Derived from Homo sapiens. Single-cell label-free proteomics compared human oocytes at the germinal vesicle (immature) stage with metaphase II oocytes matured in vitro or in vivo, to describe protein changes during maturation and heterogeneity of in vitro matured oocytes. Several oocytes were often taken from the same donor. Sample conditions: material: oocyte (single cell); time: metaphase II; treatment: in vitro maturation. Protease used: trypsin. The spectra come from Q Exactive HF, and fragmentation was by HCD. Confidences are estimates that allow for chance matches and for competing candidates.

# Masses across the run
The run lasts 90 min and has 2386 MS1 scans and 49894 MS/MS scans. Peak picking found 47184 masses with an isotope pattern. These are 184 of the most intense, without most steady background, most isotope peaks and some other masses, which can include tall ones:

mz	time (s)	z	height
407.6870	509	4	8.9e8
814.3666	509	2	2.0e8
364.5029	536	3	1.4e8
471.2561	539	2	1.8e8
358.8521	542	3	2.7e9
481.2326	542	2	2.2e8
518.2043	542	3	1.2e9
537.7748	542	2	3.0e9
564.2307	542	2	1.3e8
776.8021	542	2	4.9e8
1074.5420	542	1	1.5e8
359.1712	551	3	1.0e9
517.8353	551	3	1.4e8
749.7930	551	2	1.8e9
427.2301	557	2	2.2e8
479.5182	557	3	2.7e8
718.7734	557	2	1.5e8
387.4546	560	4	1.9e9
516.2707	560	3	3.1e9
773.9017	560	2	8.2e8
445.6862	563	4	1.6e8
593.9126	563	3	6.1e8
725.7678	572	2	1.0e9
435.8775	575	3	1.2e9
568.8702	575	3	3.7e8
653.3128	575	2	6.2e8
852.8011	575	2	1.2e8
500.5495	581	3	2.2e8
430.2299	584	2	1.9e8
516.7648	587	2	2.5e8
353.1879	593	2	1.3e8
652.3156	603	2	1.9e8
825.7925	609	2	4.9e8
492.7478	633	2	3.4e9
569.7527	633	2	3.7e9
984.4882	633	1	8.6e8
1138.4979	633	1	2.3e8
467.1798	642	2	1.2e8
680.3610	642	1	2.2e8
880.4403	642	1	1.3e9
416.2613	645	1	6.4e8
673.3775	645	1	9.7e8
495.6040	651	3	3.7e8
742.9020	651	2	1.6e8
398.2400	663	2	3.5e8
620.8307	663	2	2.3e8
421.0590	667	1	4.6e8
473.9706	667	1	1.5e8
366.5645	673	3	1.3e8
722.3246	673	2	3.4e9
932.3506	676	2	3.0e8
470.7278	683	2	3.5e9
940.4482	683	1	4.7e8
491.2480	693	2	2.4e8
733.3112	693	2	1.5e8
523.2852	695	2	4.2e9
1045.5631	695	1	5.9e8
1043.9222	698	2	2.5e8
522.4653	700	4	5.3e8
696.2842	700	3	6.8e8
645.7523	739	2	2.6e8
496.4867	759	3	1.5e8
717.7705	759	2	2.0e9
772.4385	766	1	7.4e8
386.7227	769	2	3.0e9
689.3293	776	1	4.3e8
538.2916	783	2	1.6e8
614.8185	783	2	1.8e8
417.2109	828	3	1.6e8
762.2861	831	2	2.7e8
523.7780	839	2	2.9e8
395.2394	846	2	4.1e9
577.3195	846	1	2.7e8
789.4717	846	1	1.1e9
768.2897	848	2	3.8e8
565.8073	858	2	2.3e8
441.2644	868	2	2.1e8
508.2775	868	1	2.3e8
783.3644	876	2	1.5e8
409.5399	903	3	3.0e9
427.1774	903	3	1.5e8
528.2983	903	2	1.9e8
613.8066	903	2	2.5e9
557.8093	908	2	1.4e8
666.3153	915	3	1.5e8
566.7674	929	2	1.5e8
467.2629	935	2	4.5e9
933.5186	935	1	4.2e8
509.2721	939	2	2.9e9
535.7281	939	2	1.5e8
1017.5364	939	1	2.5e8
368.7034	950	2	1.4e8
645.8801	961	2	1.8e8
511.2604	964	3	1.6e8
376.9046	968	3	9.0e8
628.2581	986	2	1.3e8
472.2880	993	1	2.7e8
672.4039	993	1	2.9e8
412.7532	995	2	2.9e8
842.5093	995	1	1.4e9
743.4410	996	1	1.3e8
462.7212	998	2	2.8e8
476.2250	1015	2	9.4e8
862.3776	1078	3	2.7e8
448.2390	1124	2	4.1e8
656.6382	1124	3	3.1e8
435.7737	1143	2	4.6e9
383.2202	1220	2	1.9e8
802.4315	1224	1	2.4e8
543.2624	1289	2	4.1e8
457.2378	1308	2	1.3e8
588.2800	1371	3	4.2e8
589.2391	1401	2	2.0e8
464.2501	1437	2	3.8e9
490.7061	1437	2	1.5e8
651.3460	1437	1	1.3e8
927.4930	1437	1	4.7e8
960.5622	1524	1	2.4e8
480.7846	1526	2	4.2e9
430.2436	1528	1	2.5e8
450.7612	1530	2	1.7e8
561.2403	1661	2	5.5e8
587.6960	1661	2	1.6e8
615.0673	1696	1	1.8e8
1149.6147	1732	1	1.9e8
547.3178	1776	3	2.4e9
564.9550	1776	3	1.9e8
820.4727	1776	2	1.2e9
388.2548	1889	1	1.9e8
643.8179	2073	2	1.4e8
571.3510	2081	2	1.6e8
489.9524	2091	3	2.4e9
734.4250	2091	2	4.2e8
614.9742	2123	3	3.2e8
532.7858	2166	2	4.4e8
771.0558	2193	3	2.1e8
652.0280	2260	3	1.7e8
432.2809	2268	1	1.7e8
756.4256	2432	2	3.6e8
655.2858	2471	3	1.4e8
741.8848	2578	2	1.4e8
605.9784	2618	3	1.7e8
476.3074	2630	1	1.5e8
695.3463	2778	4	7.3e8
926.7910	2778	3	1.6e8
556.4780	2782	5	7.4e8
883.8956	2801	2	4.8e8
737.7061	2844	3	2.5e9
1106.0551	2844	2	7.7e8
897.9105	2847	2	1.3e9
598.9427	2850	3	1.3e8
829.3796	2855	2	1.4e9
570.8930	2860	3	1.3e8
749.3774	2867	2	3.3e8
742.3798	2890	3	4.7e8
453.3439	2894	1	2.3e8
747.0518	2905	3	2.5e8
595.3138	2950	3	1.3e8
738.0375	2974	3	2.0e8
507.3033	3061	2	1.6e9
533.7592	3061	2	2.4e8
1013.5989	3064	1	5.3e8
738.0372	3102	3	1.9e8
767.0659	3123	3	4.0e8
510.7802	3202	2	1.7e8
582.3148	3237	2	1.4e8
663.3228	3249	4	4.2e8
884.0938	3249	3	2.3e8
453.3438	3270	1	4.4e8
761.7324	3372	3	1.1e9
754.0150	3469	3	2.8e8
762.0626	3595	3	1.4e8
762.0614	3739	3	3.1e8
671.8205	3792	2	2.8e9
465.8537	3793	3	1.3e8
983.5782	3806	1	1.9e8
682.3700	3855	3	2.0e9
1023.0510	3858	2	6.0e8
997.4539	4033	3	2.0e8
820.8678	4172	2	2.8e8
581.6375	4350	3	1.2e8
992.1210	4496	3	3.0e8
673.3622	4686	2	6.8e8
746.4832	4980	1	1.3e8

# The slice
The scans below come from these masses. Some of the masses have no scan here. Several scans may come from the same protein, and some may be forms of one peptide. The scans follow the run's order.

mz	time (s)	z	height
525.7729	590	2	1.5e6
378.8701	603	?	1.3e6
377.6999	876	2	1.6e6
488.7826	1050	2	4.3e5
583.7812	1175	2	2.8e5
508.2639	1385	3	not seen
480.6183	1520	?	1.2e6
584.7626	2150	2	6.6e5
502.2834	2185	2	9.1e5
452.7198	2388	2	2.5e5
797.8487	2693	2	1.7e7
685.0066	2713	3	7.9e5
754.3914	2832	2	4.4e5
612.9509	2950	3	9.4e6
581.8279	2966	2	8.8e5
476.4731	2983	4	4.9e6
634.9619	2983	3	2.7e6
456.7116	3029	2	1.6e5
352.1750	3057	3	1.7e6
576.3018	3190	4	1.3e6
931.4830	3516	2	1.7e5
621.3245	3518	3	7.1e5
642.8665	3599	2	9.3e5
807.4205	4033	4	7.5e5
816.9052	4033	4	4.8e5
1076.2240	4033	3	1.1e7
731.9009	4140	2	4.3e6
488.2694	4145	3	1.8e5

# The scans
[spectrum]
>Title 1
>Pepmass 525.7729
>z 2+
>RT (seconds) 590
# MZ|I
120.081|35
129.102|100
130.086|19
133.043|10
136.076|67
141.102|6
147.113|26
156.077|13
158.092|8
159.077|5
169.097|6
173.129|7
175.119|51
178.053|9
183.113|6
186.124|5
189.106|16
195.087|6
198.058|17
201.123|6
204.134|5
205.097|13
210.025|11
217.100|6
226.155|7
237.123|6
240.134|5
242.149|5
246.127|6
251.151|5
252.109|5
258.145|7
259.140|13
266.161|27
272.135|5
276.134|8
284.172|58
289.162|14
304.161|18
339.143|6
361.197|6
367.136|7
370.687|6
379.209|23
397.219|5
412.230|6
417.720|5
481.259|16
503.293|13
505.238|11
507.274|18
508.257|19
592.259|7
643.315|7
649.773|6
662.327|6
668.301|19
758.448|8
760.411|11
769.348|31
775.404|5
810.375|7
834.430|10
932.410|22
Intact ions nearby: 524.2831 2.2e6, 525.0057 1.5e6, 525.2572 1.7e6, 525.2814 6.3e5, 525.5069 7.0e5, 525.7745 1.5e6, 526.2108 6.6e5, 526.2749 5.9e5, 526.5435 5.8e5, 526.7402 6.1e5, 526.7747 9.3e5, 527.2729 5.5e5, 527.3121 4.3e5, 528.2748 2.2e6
Matches:
- FGALYTHNK, 90%
- FGALYTNHK, 10%
Source protein: Probable inactive 1-aminocyclopropane-1-carboxylate synthase-like protein 2 (ACCSL, Q4AC99)
Fragment ions (first sequence): 120.081 [imm(F)], 129.102 [y1-H2O], 130.086 [y1-NH3], 136.076 [imm(Y)], 147.113 [y1], 205.097 [b2], 242.149 [GAL internal], 276.134 [b3], 662.327 [y5], 775.404 [y6]
Apparently also in the isolation window: M(+15.99)MNGGHYTYSENR (3+), giving 175.119 [y1], 289.162 [y2], 505.238 [y4], 668.301 [y5], 769.348 [y6], 932.410 [y7]

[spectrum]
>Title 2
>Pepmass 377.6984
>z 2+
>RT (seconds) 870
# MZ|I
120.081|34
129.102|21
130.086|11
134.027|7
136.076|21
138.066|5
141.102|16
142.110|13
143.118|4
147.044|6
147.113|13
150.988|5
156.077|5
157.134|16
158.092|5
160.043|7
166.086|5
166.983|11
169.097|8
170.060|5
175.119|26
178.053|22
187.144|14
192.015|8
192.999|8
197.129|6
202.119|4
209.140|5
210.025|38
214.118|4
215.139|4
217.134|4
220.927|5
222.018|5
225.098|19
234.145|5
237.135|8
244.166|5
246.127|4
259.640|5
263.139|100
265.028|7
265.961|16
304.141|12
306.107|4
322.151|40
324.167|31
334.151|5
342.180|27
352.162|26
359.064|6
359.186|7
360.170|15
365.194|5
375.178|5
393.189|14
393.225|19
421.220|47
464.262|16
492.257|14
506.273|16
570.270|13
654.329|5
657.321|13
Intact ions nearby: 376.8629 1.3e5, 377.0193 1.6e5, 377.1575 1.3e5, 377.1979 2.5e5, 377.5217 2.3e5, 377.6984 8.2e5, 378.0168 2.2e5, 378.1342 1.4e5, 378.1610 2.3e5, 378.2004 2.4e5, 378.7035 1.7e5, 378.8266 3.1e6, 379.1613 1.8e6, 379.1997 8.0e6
Matches:
- APSHVPF, 95%
Source protein: Apoptosis-inducing factor 1, mitochondrial (AIFM1, O95831)
Fragment ions: 120.081 [imm(F)], 141.102 [a2], 166.086 [y1], 169.097 [b2], 263.139 [y2], 304.141 [PSH-H2O internal], 322.151 [PSH internal], 324.167 [SHV internal], 342.180 [y6^2], 365.194 [a4], 375.178 [b4-H2O], 393.189 [b4], 421.220 [PSHV internal], 464.262 [a5], 492.257 [b5]

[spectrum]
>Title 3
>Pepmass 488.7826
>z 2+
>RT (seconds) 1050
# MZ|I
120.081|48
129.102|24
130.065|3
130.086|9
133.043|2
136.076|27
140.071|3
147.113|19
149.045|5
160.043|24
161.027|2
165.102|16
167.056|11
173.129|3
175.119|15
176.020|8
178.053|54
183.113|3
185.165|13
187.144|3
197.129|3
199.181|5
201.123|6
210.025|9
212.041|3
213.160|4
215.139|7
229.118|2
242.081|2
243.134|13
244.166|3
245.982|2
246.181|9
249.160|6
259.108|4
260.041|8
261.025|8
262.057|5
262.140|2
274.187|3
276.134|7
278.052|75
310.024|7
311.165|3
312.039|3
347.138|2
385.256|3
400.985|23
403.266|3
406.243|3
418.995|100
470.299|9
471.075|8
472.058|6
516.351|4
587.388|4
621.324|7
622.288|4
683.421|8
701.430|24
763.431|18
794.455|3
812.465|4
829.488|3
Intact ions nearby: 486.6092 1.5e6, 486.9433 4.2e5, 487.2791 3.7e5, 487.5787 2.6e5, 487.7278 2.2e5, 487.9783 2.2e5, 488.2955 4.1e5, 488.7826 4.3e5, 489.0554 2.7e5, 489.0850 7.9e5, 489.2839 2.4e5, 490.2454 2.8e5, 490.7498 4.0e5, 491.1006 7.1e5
Matches:
- QFNVEVLK, 45%
- FQAALALSR, 5%
Source protein: Protein furry homolog (FRY, Q5TBA9), if the peptide is right
Fragment ions (first sequence): 120.081 [imm(F)], 129.102 [y1-H2O], 130.086 [y1-NH3], 147.113 [y1], 259.108 [b2-NH3], 276.134 [b2], 470.299 [y4-H2O], 587.388 [y5], 683.421 [y6-H2O], 701.430 [y6]

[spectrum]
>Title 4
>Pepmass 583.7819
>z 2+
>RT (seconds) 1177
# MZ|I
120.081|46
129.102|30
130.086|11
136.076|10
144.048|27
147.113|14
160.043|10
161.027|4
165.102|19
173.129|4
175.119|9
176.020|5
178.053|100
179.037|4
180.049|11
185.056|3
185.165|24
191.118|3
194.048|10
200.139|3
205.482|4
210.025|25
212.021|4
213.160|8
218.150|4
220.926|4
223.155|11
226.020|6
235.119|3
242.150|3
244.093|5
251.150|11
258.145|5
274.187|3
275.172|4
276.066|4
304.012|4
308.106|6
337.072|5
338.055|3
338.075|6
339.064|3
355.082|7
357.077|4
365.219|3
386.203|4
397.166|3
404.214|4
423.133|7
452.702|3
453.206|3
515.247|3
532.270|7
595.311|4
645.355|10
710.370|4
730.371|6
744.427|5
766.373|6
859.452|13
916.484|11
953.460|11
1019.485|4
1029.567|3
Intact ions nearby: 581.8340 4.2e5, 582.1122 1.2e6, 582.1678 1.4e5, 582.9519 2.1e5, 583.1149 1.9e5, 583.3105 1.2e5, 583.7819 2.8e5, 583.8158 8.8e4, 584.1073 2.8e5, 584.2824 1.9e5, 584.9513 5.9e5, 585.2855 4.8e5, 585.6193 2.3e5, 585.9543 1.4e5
Matches:
- FC(+57.02)DVLQEQK, 99%
Source protein: Probable inactive 1-aminocyclopropane-1-carboxylate synthase-like protein 2 (ACCSL, Q4AC99)
Fragment ions: 120.081 [imm(F)], 129.102 [y1-H2O], 130.086 [y1-NH3], 147.113 [y1], 258.145 [y2-NH3], 275.172 [y2], 308.106 [b2], 386.203 [y3-H2O], 404.214 [y3], 423.133 [b3], 515.247 [y4-NH3], 532.270 [y4], 645.355 [y5], 744.427 [y6], 859.452 [y7], 1019.485 [y8]

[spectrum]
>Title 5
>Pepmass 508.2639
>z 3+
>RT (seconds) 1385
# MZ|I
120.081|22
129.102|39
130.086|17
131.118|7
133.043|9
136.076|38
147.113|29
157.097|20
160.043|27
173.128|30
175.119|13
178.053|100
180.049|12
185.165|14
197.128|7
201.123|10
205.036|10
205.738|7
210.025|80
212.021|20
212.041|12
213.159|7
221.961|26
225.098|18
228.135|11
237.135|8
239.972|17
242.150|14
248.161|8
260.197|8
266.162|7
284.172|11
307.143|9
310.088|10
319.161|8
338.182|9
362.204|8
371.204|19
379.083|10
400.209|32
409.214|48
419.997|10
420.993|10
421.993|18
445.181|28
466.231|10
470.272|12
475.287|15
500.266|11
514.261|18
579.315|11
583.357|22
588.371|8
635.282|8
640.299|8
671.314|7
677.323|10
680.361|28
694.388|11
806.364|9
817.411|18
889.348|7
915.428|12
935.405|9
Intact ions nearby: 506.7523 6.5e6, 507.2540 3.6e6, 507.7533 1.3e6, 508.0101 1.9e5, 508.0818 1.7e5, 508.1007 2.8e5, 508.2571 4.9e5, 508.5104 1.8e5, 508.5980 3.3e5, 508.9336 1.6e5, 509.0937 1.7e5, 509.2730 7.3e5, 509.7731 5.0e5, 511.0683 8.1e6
Matches:
- VREEYEEILNTK, 99%
Source protein: Akirin-2 (AKIRIN2, Q53H80)
Fragment ions: 120.081 [b2-NH3^2], 129.102 [y1-H2O], 130.086 [y1-NH3], 136.076 [imm(Y)], 147.113 [y1], 248.161 [y2], 362.204 [y3], 475.287 [y4], 514.261 [b4], 588.371 [y5], 677.323 [b5], 806.364 [b6], 935.405 [b7]

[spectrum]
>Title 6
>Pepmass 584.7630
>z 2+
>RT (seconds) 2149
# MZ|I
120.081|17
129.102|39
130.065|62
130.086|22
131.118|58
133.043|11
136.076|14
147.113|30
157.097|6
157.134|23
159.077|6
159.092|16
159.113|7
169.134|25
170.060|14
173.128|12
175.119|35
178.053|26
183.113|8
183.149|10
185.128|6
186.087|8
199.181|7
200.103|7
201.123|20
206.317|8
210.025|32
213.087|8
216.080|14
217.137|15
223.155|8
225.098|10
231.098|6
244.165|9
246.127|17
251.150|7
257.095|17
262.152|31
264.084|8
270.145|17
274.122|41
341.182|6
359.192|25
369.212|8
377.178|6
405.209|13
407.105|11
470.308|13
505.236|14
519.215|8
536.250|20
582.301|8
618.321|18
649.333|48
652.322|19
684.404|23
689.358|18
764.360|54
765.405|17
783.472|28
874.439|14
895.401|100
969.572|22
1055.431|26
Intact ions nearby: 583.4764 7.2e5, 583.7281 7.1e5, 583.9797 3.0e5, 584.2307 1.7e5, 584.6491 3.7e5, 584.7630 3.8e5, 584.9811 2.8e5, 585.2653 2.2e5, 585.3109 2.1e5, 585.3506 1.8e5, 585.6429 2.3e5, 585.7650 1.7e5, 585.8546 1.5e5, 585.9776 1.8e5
Matches:
- LC(+57.02)MDLMTER, 99%
Source protein: Probable inactive 1-aminocyclopropane-1-carboxylate synthase-like protein 2 (ACCSL, Q4AC99)
Fragment ions: 133.043 [imm(C(cam))], 175.119 [y1], 246.127 [a2], 274.122 [b2], 405.209 [y3], 407.105 [C(+57.02)MD internal], 536.250 [y4], 649.333 [y5], 764.360 [y6], 895.401 [y7], 1055.431 [y8]

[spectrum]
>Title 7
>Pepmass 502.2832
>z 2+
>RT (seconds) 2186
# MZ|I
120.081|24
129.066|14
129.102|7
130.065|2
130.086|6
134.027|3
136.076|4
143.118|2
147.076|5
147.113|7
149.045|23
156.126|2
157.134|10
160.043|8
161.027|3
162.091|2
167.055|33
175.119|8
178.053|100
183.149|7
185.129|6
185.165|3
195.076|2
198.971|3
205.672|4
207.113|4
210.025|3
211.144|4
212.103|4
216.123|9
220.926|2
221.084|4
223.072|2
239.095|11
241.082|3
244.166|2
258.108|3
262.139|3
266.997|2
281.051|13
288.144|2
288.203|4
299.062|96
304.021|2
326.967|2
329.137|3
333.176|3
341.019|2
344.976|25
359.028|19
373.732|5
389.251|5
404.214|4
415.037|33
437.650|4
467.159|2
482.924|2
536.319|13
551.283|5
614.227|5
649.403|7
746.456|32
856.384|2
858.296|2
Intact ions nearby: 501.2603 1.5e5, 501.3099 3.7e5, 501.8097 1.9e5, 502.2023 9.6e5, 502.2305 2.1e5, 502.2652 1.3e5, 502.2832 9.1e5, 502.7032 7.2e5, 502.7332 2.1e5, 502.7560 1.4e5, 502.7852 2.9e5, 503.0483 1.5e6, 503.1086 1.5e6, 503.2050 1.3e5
Matches:
- EQPLFTLR, 99%
Source protein: Akirin-2 (AKIRIN2, Q53H80)
Fragment ions: 120.081 [imm(F)], 175.119 [y1], 241.082 [b2-NH3], 258.108 [b2], 288.203 [y2], 373.732 [y6^2], 389.251 [y3], 536.319 [y4], 649.403 [y5], 746.456 [y6]

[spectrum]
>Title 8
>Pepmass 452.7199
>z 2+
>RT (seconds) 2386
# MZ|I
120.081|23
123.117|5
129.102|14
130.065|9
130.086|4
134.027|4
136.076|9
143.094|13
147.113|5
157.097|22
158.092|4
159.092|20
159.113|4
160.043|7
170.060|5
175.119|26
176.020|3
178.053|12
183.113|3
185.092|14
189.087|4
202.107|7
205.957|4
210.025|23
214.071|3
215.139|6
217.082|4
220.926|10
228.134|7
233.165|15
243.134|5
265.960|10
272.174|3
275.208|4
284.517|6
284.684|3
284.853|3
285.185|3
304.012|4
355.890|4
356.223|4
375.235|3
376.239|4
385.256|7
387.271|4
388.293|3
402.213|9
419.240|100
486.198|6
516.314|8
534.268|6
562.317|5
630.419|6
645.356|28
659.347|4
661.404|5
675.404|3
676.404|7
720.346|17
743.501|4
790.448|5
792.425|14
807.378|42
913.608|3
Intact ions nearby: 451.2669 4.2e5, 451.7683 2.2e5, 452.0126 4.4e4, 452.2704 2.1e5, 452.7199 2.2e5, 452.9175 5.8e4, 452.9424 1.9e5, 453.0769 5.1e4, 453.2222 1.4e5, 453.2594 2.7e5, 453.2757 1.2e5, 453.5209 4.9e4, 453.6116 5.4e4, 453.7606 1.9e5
Matches:
- PSWDPFR, 98%
Source protein: Heat shock protein beta-1 (HSPB1, P04792)
Fragment ions: 120.081 [imm(F)], 157.097 [a2], 158.092 [y1-NH3], 159.092 [imm(W)], 175.119 [y1], 185.092 [b2], 402.213 [y3-NH3], 419.240 [y3], 486.198 [b4], 534.268 [y4], 720.346 [y5], 807.378 [y6]

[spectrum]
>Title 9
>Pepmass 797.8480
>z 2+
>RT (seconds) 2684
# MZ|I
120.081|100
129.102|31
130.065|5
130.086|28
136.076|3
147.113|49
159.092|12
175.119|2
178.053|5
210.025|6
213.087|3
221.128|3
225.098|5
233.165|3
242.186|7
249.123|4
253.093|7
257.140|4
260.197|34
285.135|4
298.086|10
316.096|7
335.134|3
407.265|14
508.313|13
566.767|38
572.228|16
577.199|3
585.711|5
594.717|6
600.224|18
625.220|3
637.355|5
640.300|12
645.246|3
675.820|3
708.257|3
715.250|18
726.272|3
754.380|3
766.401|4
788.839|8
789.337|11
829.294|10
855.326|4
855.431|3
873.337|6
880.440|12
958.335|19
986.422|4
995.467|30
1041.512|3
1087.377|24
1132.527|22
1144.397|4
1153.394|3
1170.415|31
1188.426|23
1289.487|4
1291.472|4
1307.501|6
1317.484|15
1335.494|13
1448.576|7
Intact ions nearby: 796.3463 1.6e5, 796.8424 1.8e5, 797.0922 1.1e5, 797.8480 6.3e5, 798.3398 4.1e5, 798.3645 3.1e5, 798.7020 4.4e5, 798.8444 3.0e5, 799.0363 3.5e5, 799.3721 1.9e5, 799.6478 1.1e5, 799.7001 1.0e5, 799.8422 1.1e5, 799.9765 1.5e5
Matches: unidentified

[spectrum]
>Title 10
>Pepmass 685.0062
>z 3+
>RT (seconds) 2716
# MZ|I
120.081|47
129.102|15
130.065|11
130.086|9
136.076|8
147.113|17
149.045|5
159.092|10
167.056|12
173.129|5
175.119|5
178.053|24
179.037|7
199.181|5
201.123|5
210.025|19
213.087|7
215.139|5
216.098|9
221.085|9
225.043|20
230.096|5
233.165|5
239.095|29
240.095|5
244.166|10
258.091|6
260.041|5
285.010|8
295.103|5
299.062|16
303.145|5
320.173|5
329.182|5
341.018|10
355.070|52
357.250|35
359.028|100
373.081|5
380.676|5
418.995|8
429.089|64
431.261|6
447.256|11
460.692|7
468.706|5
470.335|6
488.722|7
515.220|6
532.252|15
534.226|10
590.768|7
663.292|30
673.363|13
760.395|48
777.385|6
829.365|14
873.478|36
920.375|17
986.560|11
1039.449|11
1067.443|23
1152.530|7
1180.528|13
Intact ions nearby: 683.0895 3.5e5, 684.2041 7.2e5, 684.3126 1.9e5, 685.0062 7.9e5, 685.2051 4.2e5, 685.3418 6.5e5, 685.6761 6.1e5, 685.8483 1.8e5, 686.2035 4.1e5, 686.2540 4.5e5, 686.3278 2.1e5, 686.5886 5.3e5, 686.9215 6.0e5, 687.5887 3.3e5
Matches:
- YRPDMPC(+57.02)FLLSNQNAVK, 99%
Source protein: Disks large-associated protein 5 (DLGAP5, Q15398)
Fragment ions: 120.081 [imm(F)], 129.102 [y1-H2O], 130.086 [y1-NH3], 136.076 [imm(Y)], 147.113 [y1], 303.145 [b2-NH3], 320.173 [b2], 380.676 [b6^2], 431.261 [y4], 460.692 [b7^2], 515.220 [b4-NH3], 532.252 [b4], 534.226 [b8^2], 590.768 [b9^2], 663.292 [b5], 673.363 [y6], 760.395 [y7], 873.478 [y8], 920.375 [b7], 986.560 [y9], 1039.449 [a8], 1067.443 [b8], 1152.530 [a9], 1180.528 [b9]

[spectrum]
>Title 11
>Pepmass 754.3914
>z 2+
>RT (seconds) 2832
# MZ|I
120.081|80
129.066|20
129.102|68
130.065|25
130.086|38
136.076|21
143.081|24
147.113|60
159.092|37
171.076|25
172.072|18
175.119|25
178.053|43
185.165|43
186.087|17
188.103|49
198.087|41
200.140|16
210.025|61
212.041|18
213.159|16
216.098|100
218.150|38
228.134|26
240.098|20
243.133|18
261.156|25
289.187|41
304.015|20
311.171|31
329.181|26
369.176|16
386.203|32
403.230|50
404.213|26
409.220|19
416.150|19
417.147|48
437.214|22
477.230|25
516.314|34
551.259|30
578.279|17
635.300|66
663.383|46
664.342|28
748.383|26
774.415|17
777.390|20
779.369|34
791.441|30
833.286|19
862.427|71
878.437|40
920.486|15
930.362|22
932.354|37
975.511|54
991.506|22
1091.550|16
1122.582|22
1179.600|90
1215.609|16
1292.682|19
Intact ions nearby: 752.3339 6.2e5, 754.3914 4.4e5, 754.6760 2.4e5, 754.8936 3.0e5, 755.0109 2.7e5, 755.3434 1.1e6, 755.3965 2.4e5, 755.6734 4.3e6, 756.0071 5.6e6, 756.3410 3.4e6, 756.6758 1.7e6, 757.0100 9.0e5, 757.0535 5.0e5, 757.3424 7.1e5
Matches:
- NTLGFINLGTSENK, 99%
Source protein: Probable inactive 1-aminocyclopropane-1-carboxylate synthase-like protein 2 (ACCSL, Q4AC99)
Fragment ions: 120.081 [imm(F)], 129.102 [y1-H2O], 130.086 [y1-NH3], 147.113 [y1], 188.103 [a2], 198.087 [b2-H2O], 200.140 [IN-CO internal], 216.098 [b2], 228.134 [IN internal], 261.156 [y2], 311.171 [b3-H2O], 329.181 [b3], 369.176 [b4-NH3], 386.203 [b4], 477.230 [y4], 578.279 [y5], 635.300 [y6], 748.383 [y7], 862.427 [y8], 975.511 [y9], 1122.582 [y10], 1179.600 [y11], 1292.682 [y12]

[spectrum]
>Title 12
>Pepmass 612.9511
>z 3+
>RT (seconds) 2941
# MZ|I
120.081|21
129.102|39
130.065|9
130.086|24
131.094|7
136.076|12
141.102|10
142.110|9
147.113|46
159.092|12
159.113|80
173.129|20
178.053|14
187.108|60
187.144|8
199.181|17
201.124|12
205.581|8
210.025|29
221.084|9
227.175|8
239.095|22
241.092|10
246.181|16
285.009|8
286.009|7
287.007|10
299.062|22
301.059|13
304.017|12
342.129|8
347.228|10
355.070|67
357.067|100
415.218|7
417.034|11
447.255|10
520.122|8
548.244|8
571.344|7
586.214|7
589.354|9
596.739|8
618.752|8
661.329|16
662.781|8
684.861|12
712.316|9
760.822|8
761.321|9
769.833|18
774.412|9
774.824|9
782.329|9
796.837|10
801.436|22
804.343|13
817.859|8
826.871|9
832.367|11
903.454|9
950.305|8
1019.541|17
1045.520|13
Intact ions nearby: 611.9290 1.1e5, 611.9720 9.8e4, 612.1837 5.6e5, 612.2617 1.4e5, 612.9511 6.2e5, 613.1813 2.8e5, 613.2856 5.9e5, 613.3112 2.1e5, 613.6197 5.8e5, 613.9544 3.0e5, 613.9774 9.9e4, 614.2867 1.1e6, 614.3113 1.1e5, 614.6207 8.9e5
Matches:
- VSLDVNHFAPDELTVK with an iron(III) ion in place of three protons (+52.911 Da) (unlocalised), 40%
Source protein: Heat shock protein beta-1 (HSPB1, P04792), if the peptide is right
Fragment ions: 120.081 [imm(F)], 129.102 [y1-H2O], 130.086 [y1-NH3], 147.113 [y1], 159.113 [a2], 187.108 [b2], 246.181 [y2], 342.129 [PDE internal], 347.228 [y3], 571.344 [y5-H2O], 589.354 [y5], 760.822 [y13-NH3^2], 761.321 [y13-NH3^2+i], 801.436 [y7], 1019.541 [y9]

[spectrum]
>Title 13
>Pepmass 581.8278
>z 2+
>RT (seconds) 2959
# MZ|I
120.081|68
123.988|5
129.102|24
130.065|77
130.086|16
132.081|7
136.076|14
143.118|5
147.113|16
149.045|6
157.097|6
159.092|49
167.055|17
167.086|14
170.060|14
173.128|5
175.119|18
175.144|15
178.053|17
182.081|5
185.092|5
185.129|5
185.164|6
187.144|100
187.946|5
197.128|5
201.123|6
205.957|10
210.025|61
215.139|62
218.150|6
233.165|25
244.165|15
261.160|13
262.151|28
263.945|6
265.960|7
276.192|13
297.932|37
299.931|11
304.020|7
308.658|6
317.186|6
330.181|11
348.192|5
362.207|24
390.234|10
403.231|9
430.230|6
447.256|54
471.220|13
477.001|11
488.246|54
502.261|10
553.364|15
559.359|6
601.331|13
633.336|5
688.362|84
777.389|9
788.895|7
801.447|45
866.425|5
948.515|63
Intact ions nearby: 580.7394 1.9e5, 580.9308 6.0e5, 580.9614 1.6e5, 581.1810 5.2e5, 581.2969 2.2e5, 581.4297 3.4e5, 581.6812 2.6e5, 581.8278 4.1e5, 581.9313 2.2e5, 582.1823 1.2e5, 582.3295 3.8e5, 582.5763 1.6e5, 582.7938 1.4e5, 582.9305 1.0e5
Matches:
- TLFLSIPESR, 99%
Source protein: Disks large-associated protein 5 (DLGAP5, Q15398)
Fragment ions: 120.081 [imm(F)], 173.128 [LS-CO internal], 175.119 [y1], 187.144 [a2], 197.128 [b2-H2O], 201.123 [LS internal], 215.139 [b2], 233.165 [LF-CO internal], 261.160 [LF internal], 262.151 [y2], 330.181 [FLS-H2O internal], 348.192 [FLS internal], 362.207 [b3], 471.220 [y4-NH3], 488.246 [y4], 601.331 [y5], 688.362 [y6], 801.447 [y7], 948.515 [y8]

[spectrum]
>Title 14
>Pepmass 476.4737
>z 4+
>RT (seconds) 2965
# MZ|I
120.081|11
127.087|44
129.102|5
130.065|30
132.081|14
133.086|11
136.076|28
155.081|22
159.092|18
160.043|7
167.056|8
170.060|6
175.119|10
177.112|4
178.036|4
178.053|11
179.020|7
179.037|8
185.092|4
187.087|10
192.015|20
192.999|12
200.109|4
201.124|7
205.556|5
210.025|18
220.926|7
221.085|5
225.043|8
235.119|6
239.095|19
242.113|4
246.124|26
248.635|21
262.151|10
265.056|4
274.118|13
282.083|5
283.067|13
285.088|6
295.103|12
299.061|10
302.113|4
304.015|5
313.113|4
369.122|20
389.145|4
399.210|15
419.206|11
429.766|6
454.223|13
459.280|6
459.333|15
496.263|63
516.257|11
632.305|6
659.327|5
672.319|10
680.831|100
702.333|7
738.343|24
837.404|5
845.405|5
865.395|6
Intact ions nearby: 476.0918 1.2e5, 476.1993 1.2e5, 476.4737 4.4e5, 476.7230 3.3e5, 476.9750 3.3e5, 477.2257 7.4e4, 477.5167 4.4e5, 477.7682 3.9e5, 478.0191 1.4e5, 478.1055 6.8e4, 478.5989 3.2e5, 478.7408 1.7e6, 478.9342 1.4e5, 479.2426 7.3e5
Matches:
- GPSWDPFRDWYPHSR, 99%
Source protein: Heat shock protein beta-1 (HSPB1, P04792)
Fragment ions: 120.081 [imm(F)], 127.087 [a2], 136.076 [imm(Y)], 155.081 [b2], 159.092 [imm(W)], 175.119 [y1], 185.092 [PS internal], 200.109 [y3^2], 235.119 [PH internal], 242.113 [b3], 246.124 [SW-CO internal], 248.635 [y4^2], 262.151 [y2], 274.118 [SW internal], 302.113 [WD internal], 389.145 [SWD internal], 399.210 [y3], 419.206 [FRD internal], 454.223 [y10^3], 496.263 [y4], 516.257 [DPFR internal], 632.305 [y9^2], 659.327 [y5], 672.319 [y10-NH3^2], 680.831 [y10^2], 702.333 [PFRDW internal], 738.343 [y11^2], 845.405 [y6], 865.395 [PFRDWY internal]

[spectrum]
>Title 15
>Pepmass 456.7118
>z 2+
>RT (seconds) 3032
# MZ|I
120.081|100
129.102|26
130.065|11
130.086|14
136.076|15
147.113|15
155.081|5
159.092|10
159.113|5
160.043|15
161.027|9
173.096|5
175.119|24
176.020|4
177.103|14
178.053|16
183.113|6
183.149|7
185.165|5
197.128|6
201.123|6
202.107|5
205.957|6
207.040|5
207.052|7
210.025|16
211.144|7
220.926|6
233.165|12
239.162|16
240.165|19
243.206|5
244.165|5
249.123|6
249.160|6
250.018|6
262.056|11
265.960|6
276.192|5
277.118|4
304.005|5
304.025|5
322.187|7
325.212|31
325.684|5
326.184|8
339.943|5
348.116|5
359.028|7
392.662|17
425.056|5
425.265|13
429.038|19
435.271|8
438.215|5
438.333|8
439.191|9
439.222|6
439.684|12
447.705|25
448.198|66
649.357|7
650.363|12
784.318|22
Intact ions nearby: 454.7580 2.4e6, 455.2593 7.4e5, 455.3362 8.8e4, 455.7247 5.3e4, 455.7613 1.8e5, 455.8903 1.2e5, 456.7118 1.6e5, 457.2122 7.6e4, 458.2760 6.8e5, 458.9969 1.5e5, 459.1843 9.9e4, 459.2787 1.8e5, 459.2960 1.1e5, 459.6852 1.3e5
Matches:
- KDM(+15.99)M(+15.99)DIK, 85%
Source protein: Intermembrane lipid transfer protein VPS13A (VPS13A, Q96RL7)
Fragment ions: 129.102 [y1-H2O], 130.086 [y1-NH3], 147.113 [y1], 392.662 [y6^2], 447.705 [p-H2O^2], 448.198 [p-NH3^2], 784.318 [y6]

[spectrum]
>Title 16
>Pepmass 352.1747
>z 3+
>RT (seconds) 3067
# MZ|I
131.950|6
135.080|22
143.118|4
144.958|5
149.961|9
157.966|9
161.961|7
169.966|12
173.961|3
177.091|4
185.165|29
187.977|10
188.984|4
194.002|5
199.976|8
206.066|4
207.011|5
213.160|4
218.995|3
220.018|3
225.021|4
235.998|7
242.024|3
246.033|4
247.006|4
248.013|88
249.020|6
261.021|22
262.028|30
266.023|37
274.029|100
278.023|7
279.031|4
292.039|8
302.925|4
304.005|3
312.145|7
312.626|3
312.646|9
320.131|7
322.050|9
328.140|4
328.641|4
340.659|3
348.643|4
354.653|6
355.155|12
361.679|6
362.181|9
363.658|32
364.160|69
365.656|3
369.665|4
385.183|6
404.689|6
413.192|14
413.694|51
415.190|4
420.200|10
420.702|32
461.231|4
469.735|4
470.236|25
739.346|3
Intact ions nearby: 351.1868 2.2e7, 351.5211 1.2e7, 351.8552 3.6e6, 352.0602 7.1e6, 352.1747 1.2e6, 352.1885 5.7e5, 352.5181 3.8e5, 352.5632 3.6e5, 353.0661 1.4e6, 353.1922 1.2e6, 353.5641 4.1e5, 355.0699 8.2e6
Matches: no reliable match

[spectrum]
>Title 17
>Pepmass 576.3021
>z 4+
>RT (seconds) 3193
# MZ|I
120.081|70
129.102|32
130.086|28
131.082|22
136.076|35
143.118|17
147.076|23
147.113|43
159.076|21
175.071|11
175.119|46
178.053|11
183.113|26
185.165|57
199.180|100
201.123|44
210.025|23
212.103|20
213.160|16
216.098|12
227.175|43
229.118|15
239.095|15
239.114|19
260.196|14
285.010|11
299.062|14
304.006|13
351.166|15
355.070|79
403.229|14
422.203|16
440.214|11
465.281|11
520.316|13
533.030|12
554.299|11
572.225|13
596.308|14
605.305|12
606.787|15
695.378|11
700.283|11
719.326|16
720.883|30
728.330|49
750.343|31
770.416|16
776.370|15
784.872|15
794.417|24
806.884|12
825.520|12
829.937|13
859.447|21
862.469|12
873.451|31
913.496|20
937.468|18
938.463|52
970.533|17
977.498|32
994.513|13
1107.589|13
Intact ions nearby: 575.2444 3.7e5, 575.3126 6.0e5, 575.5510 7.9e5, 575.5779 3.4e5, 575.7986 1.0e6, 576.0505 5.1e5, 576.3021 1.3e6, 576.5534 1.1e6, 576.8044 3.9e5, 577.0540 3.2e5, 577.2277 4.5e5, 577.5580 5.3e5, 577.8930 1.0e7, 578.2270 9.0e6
Matches:
- EVASAVSAFGYLHSISGITQHK, 90%
Source protein: Probable inactive 1-aminocyclopropane-1-carboxylate synthase-like protein 2 (ACCSL, Q4AC99)
Fragment ions: 120.081 [imm(F)], 129.102 [y1-H2O], 130.086 [y1-NH3], 136.076 [imm(Y)], 147.113 [y1], 201.123 [a2], 229.118 [b2], 440.214 [b5-H2O], 554.299 [y10^2], 720.883 [y13^2], 770.416 [y7], 794.417 [y14^2], 829.937 [y15^2], 873.451 [y16^2], 970.533 [y9], 1107.589 [y10]

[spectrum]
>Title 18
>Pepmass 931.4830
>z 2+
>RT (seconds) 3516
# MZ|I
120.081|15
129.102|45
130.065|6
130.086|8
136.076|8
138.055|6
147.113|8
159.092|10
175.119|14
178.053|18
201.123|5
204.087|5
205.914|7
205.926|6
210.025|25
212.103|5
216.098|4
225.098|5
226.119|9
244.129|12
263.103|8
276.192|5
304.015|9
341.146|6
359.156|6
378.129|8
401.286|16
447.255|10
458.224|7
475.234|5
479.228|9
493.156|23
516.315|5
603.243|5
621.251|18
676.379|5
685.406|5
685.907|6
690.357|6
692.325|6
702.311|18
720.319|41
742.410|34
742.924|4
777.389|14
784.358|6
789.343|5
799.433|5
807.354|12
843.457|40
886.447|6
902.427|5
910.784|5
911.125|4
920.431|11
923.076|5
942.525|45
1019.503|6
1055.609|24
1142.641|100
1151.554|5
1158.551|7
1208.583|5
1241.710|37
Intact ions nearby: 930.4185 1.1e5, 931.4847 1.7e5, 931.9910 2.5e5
Matches:
- FDDDKVSIVTPEDILR, 99%
Source protein: Ubiquitin carboxyl-terminal hydrolase 14 (USP14, P54578)
Fragment ions: 120.081 [imm(F)], 175.119 [y1], 201.123 [SI internal], 244.129 [DK internal], 263.103 [b2], 359.156 [DDK internal], 378.129 [b3], 401.286 [y3], 458.224 [DDKV internal], 493.156 [b4], 516.315 [y4], 603.243 [b5-H2O], 621.251 [b5], 685.406 [y12^2], 685.907 [y12^2+i], 692.325 [a6], 702.311 [b6-H2O], 720.319 [b6], 742.410 [y6], 742.924 [y13^2], 789.343 [b7-H2O], 807.354 [b7], 843.457 [y7], 902.427 [b8-H2O], 920.431 [b8], 942.525 [y8], 1019.503 [b9], 1055.609 [y9], 1142.641 [y10], 1241.710 [y11]

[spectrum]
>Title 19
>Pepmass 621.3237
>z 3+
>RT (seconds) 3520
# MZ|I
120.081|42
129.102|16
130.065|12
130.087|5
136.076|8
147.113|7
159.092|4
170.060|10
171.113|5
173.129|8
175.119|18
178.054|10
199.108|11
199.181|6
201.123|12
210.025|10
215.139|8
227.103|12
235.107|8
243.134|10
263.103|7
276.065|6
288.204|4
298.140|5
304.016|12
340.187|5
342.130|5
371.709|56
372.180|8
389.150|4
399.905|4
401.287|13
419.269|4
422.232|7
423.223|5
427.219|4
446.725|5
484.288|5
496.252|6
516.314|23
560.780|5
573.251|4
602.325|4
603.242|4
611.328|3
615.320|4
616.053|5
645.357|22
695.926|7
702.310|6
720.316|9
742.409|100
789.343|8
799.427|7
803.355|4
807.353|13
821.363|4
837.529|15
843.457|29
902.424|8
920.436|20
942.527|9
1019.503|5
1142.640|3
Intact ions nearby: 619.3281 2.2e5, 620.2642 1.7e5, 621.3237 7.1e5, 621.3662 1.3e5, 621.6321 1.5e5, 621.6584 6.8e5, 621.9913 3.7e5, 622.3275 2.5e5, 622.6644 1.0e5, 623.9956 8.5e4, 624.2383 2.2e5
Same neutral mass as scan 18, at another charge and at about the same time. The peaks in common include that scan's b9, y1, y3, y4, y6, y7, y8 and y10.
Matches:
- FDDDKVSIVTPEDILR, 99%
Source protein: Ubiquitin carboxyl-terminal hydrolase 14 (USP14, P54578)
Fragment ions: 120.081 [imm(F)], 171.113 [TP-CO internal], 173.129 [SI-CO internal], 175.119 [y1], 199.108 [TP internal], 201.123 [SI internal], 227.103 [PE internal], 235.107 [a2], 263.103 [b2], 288.204 [y2], 342.130 [PED internal], 371.709 [y6^2], 401.287 [y3], 422.232 [y7^2], 427.219 [VTPE internal], 516.314 [y4], 560.780 [b10^2], 603.242 [b5-H2O], 615.320 [p-H2O^3], 645.357 [y5], 702.310 [b6-H2O], 720.316 [b6], 742.409 [y6], 789.343 [b7-H2O], 807.353 [b7], 843.457 [y7], 902.424 [b8-H2O], 920.436 [b8], 942.527 [y8], 1019.503 [b9], 1142.640 [y10]

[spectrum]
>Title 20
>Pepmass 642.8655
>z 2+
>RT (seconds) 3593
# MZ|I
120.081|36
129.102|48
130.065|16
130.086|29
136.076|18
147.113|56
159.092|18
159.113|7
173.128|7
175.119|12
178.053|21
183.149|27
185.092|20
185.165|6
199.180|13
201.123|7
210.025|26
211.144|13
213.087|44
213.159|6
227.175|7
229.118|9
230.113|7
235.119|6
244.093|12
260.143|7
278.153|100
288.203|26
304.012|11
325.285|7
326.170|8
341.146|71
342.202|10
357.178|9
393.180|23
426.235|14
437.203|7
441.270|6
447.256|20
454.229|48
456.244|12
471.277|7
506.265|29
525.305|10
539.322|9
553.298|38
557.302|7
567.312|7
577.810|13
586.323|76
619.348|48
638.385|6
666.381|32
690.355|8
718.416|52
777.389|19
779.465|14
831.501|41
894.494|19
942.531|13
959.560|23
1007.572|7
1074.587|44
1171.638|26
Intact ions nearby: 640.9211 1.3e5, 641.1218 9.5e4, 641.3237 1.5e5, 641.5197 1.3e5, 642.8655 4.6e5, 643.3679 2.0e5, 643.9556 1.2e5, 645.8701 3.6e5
Matches:
- IPDQLVILDMK, 99%
Source protein: Transmembrane emp24 domain-containing protein 10 (TMED10, P49755)
Fragment ions: 129.102 [y1-H2O], 130.086 [y1-NH3], 147.113 [y1], 183.149 [a2], 185.092 [PD-CO internal], 185.165 [LV-CO internal], 199.180 [IL-CO internal], 201.123 [LD-CO internal], 211.144 [b2], 213.087 [PD internal], 213.159 [LV internal], 227.175 [IL internal], 229.118 [LD internal], 244.093 [DQ internal], 260.143 [y2-H2O], 278.153 [y2], 326.170 [b3], 341.146 [PDQ internal], 342.202 [ILD internal], 357.178 [DQL internal], 393.180 [y3], 426.235 [a4], 437.203 [b4-NH3], 441.270 [VILD internal], 454.229 [b4], 456.244 [DQLV internal], 471.277 [y8-H2O^2], 506.265 [y4], 539.322 [a5], 553.298 [PDQLV internal], 567.312 [b5], 577.810 [y10-NH3^2], 586.323 [y10^2], 619.348 [y5], 638.385 [a6], 666.381 [b6], 718.416 [y6], 779.465 [b7], 831.501 [y7], 942.531 [y8-NH3], 959.560 [y8], 1007.572 [b9], 1074.587 [y9], 1171.638 [y10]

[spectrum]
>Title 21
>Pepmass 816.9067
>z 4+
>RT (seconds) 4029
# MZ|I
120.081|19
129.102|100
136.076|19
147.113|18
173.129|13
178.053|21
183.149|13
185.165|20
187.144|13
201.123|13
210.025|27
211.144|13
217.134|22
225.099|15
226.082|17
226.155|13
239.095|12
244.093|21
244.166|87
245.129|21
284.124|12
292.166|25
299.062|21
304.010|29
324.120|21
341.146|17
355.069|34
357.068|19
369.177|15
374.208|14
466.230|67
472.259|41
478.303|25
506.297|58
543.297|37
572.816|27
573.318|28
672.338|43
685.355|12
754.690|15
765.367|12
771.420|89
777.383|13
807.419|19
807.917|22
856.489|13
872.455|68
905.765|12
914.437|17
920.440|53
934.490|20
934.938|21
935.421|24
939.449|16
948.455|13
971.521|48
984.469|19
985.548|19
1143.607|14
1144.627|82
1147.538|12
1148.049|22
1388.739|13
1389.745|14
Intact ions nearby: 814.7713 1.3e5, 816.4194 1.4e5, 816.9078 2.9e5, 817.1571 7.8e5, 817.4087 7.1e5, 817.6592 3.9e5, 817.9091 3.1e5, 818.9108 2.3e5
Matches: no reliable match

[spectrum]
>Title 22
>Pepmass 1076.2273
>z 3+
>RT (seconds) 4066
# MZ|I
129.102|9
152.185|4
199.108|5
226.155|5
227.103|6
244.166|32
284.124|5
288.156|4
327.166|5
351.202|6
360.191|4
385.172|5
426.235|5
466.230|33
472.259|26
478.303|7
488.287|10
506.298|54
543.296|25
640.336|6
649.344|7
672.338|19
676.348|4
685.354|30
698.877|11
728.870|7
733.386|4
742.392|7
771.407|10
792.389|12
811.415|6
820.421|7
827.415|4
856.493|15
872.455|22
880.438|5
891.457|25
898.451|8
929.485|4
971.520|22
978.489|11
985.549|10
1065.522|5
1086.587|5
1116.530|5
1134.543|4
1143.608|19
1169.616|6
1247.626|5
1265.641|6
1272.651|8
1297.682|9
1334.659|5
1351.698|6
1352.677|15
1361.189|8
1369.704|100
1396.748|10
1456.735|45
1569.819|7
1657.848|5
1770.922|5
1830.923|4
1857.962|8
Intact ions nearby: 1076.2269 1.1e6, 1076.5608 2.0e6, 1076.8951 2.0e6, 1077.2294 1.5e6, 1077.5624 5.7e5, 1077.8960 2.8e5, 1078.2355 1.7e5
Matches:
- KYTLPPGVDPTQVSSSLSPEGTLTVEAPMPK, 99%
Source protein: Heat shock protein beta-1 (HSPB1, P04792)
Fragment ions: 129.102 [y1-H2O], 199.108 [PT internal], 226.155 [y2-H2O], 227.103 [PE internal], 244.166 [y2], 284.124 [PEG internal], 288.156 [SSL internal], 327.166 [PTQ internal], 351.202 [PPGV internal], 385.172 [PEGT internal], 426.235 [PTQV internal], 466.230 [PPGVD internal], 472.259 [y4], 478.303 [a4], 488.287 [b4-H2O], 506.298 [b4], 543.296 [y5], 640.336 [b12-H2O^2], 649.344 [b12^2], 672.338 [y6], 676.348 [y13-H2O^2], 685.354 [y13^2], 698.877 [b13^2], 728.870 [y14^2], 733.386 [b14-H2O^2], 742.392 [b14^2], 771.407 [y7], 820.421 [b16-H2O^2], 856.493 [b8], 872.455 [y8], 929.485 [b18^2], 971.520 [b9], 1086.587 [y10], 1143.608 [y11], 1169.616 [b11], 1272.651 [y12], 1297.682 [b12], 1351.698 [y13-H2O], 1352.677 [y13-NH3], 1361.189 [y27^2], 1369.704 [y13], 1396.748 [b13], 1456.735 [y14], 1569.819 [y15], 1657.848 [b16], 1770.922 [b17], 1830.923 [y18], 1857.962 [b18]

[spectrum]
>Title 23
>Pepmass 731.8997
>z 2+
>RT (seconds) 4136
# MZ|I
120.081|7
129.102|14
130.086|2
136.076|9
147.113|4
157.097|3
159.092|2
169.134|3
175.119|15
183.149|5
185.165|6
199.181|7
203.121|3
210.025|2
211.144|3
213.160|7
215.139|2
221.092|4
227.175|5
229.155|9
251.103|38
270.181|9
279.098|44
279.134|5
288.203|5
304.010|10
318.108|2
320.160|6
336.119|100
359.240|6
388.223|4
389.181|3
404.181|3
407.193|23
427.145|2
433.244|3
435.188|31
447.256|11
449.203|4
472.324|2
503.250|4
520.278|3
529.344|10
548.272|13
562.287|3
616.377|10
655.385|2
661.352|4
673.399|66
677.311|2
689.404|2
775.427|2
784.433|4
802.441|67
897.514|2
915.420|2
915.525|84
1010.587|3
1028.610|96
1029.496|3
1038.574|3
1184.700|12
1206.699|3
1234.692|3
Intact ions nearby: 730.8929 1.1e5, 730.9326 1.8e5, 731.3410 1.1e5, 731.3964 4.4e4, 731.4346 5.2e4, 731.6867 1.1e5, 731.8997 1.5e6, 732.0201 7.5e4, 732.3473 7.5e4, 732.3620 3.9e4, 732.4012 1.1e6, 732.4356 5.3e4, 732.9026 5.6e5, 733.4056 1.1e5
Matches:
- DYGVLLEGSGLALR, 99%
Source protein: Thioredoxin-dependent peroxide reductase, mitochondrial (PRDX3, P30048)
Fragment ions: 129.102 [GV-CO internal], 136.076 [imm(Y)], 157.097 [GV internal], 175.119 [y1], 185.165 [VL-CO internal], 199.181 [LL-CO internal], 213.160 [VL internal], 221.092 [YG internal], 227.175 [LL internal], 251.103 [a2], 270.181 [GVL internal], 279.098 [b2], 288.203 [y2], 318.108 [b3-H2O], 320.160 [YGV internal], 336.119 [b3], 359.240 [y3], 407.193 [a4], 433.244 [YGVL internal], 435.188 [b4], 472.324 [y4], 520.278 [a5], 529.344 [y5], 548.272 [b5], 616.377 [y6], 655.385 [y7-H2O], 661.352 [b6], 673.399 [y7], 784.433 [y8-H2O], 802.441 [y8], 897.514 [y9-H2O], 915.525 [y9], 1028.610 [y10], 1184.700 [y12]

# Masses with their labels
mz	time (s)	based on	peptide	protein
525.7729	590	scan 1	FGALYTHNK	ACCSL
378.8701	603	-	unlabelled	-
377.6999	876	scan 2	APSHVPF	AIFM1
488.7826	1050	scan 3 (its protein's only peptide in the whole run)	QFNVEVLK (only a guess)	FRY, if the peptide is right (rests on one peptide)
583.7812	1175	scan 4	FC(+57.02)DVLQEQK	ACCSL
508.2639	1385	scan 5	VREEYEEILNTK	AKIRIN2
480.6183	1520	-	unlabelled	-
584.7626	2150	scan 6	LC(+57.02)MDLMTER	ACCSL
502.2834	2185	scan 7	EQPLFTLR	AKIRIN2
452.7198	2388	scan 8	PSWDPFR	HSPB1
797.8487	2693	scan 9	unlabelled	-
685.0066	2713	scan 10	YRPDMPC(+57.02)FLLSNQNAVK	DLGAP5
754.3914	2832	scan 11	NTLGFINLGTSENK	ACCSL
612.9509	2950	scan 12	VSLDVNHFAPDELTVK plus an iron(III) ion in place of three protons (+52.911 Da), site not determined (only a guess)	HSPB1, if the peptide is right
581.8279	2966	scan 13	TLFLSIPESR	DLGAP5
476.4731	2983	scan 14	GPSWDPFRDWYPHSR	HSPB1
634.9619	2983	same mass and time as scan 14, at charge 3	GPSWDPFRDWYPHSR	HSPB1
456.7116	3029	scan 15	KDM(+15.99)M(+15.99)DIK	VPS13A
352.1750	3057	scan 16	unlabelled	-
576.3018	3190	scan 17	EVASAVSAFGYLHSISGITQHK	ACCSL
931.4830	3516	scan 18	FDDDKVSIVTPEDILR	USP14
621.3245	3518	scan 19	FDDDKVSIVTPEDILR	USP14
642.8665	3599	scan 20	IPDQLVILDMK	TMED10
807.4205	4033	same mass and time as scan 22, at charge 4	KYTLPPGVDPTQVSSSLSPEGTLTVEAPMPK	HSPB1
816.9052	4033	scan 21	unlabelled	-
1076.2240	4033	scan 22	KYTLPPGVDPTQVSSSLSPEGTLTVEAPMPK	HSPB1
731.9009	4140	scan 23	DYGVLLEGSGLALR	PRDX3
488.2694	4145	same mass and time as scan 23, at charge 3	DYGVLLEGSGLALR	PRDX3

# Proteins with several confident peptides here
- Scans 1, 4, 6, 11 and 17: 5 peptides of Probable inactive 1-aminocyclopropane-1-carboxylate synthase-like protein 2 (ACCSL, Q4AC99). These scans cover residues 166-188, 404-434 and 546-554 of its 568 residues.
- Scans 5 and 7: 2 peptides of Akirin-2 (AKIRIN2, Q53H80). These scans cover residues 139-146 and 163-174 of its 203 residues.
- Scans 8, 14 and 22: 3 peptides of Heat shock protein beta-1 (HSPB1, P04792). These scans cover residues 13-27 and 141-171 of its 205 residues. Scan 12 may belong here too.
- Scans 10 and 13: 2 peptides of Disks large-associated protein 5 (DLGAP5, Q15398). These scans cover residues 123-139 and 679-688 of its 846 residues.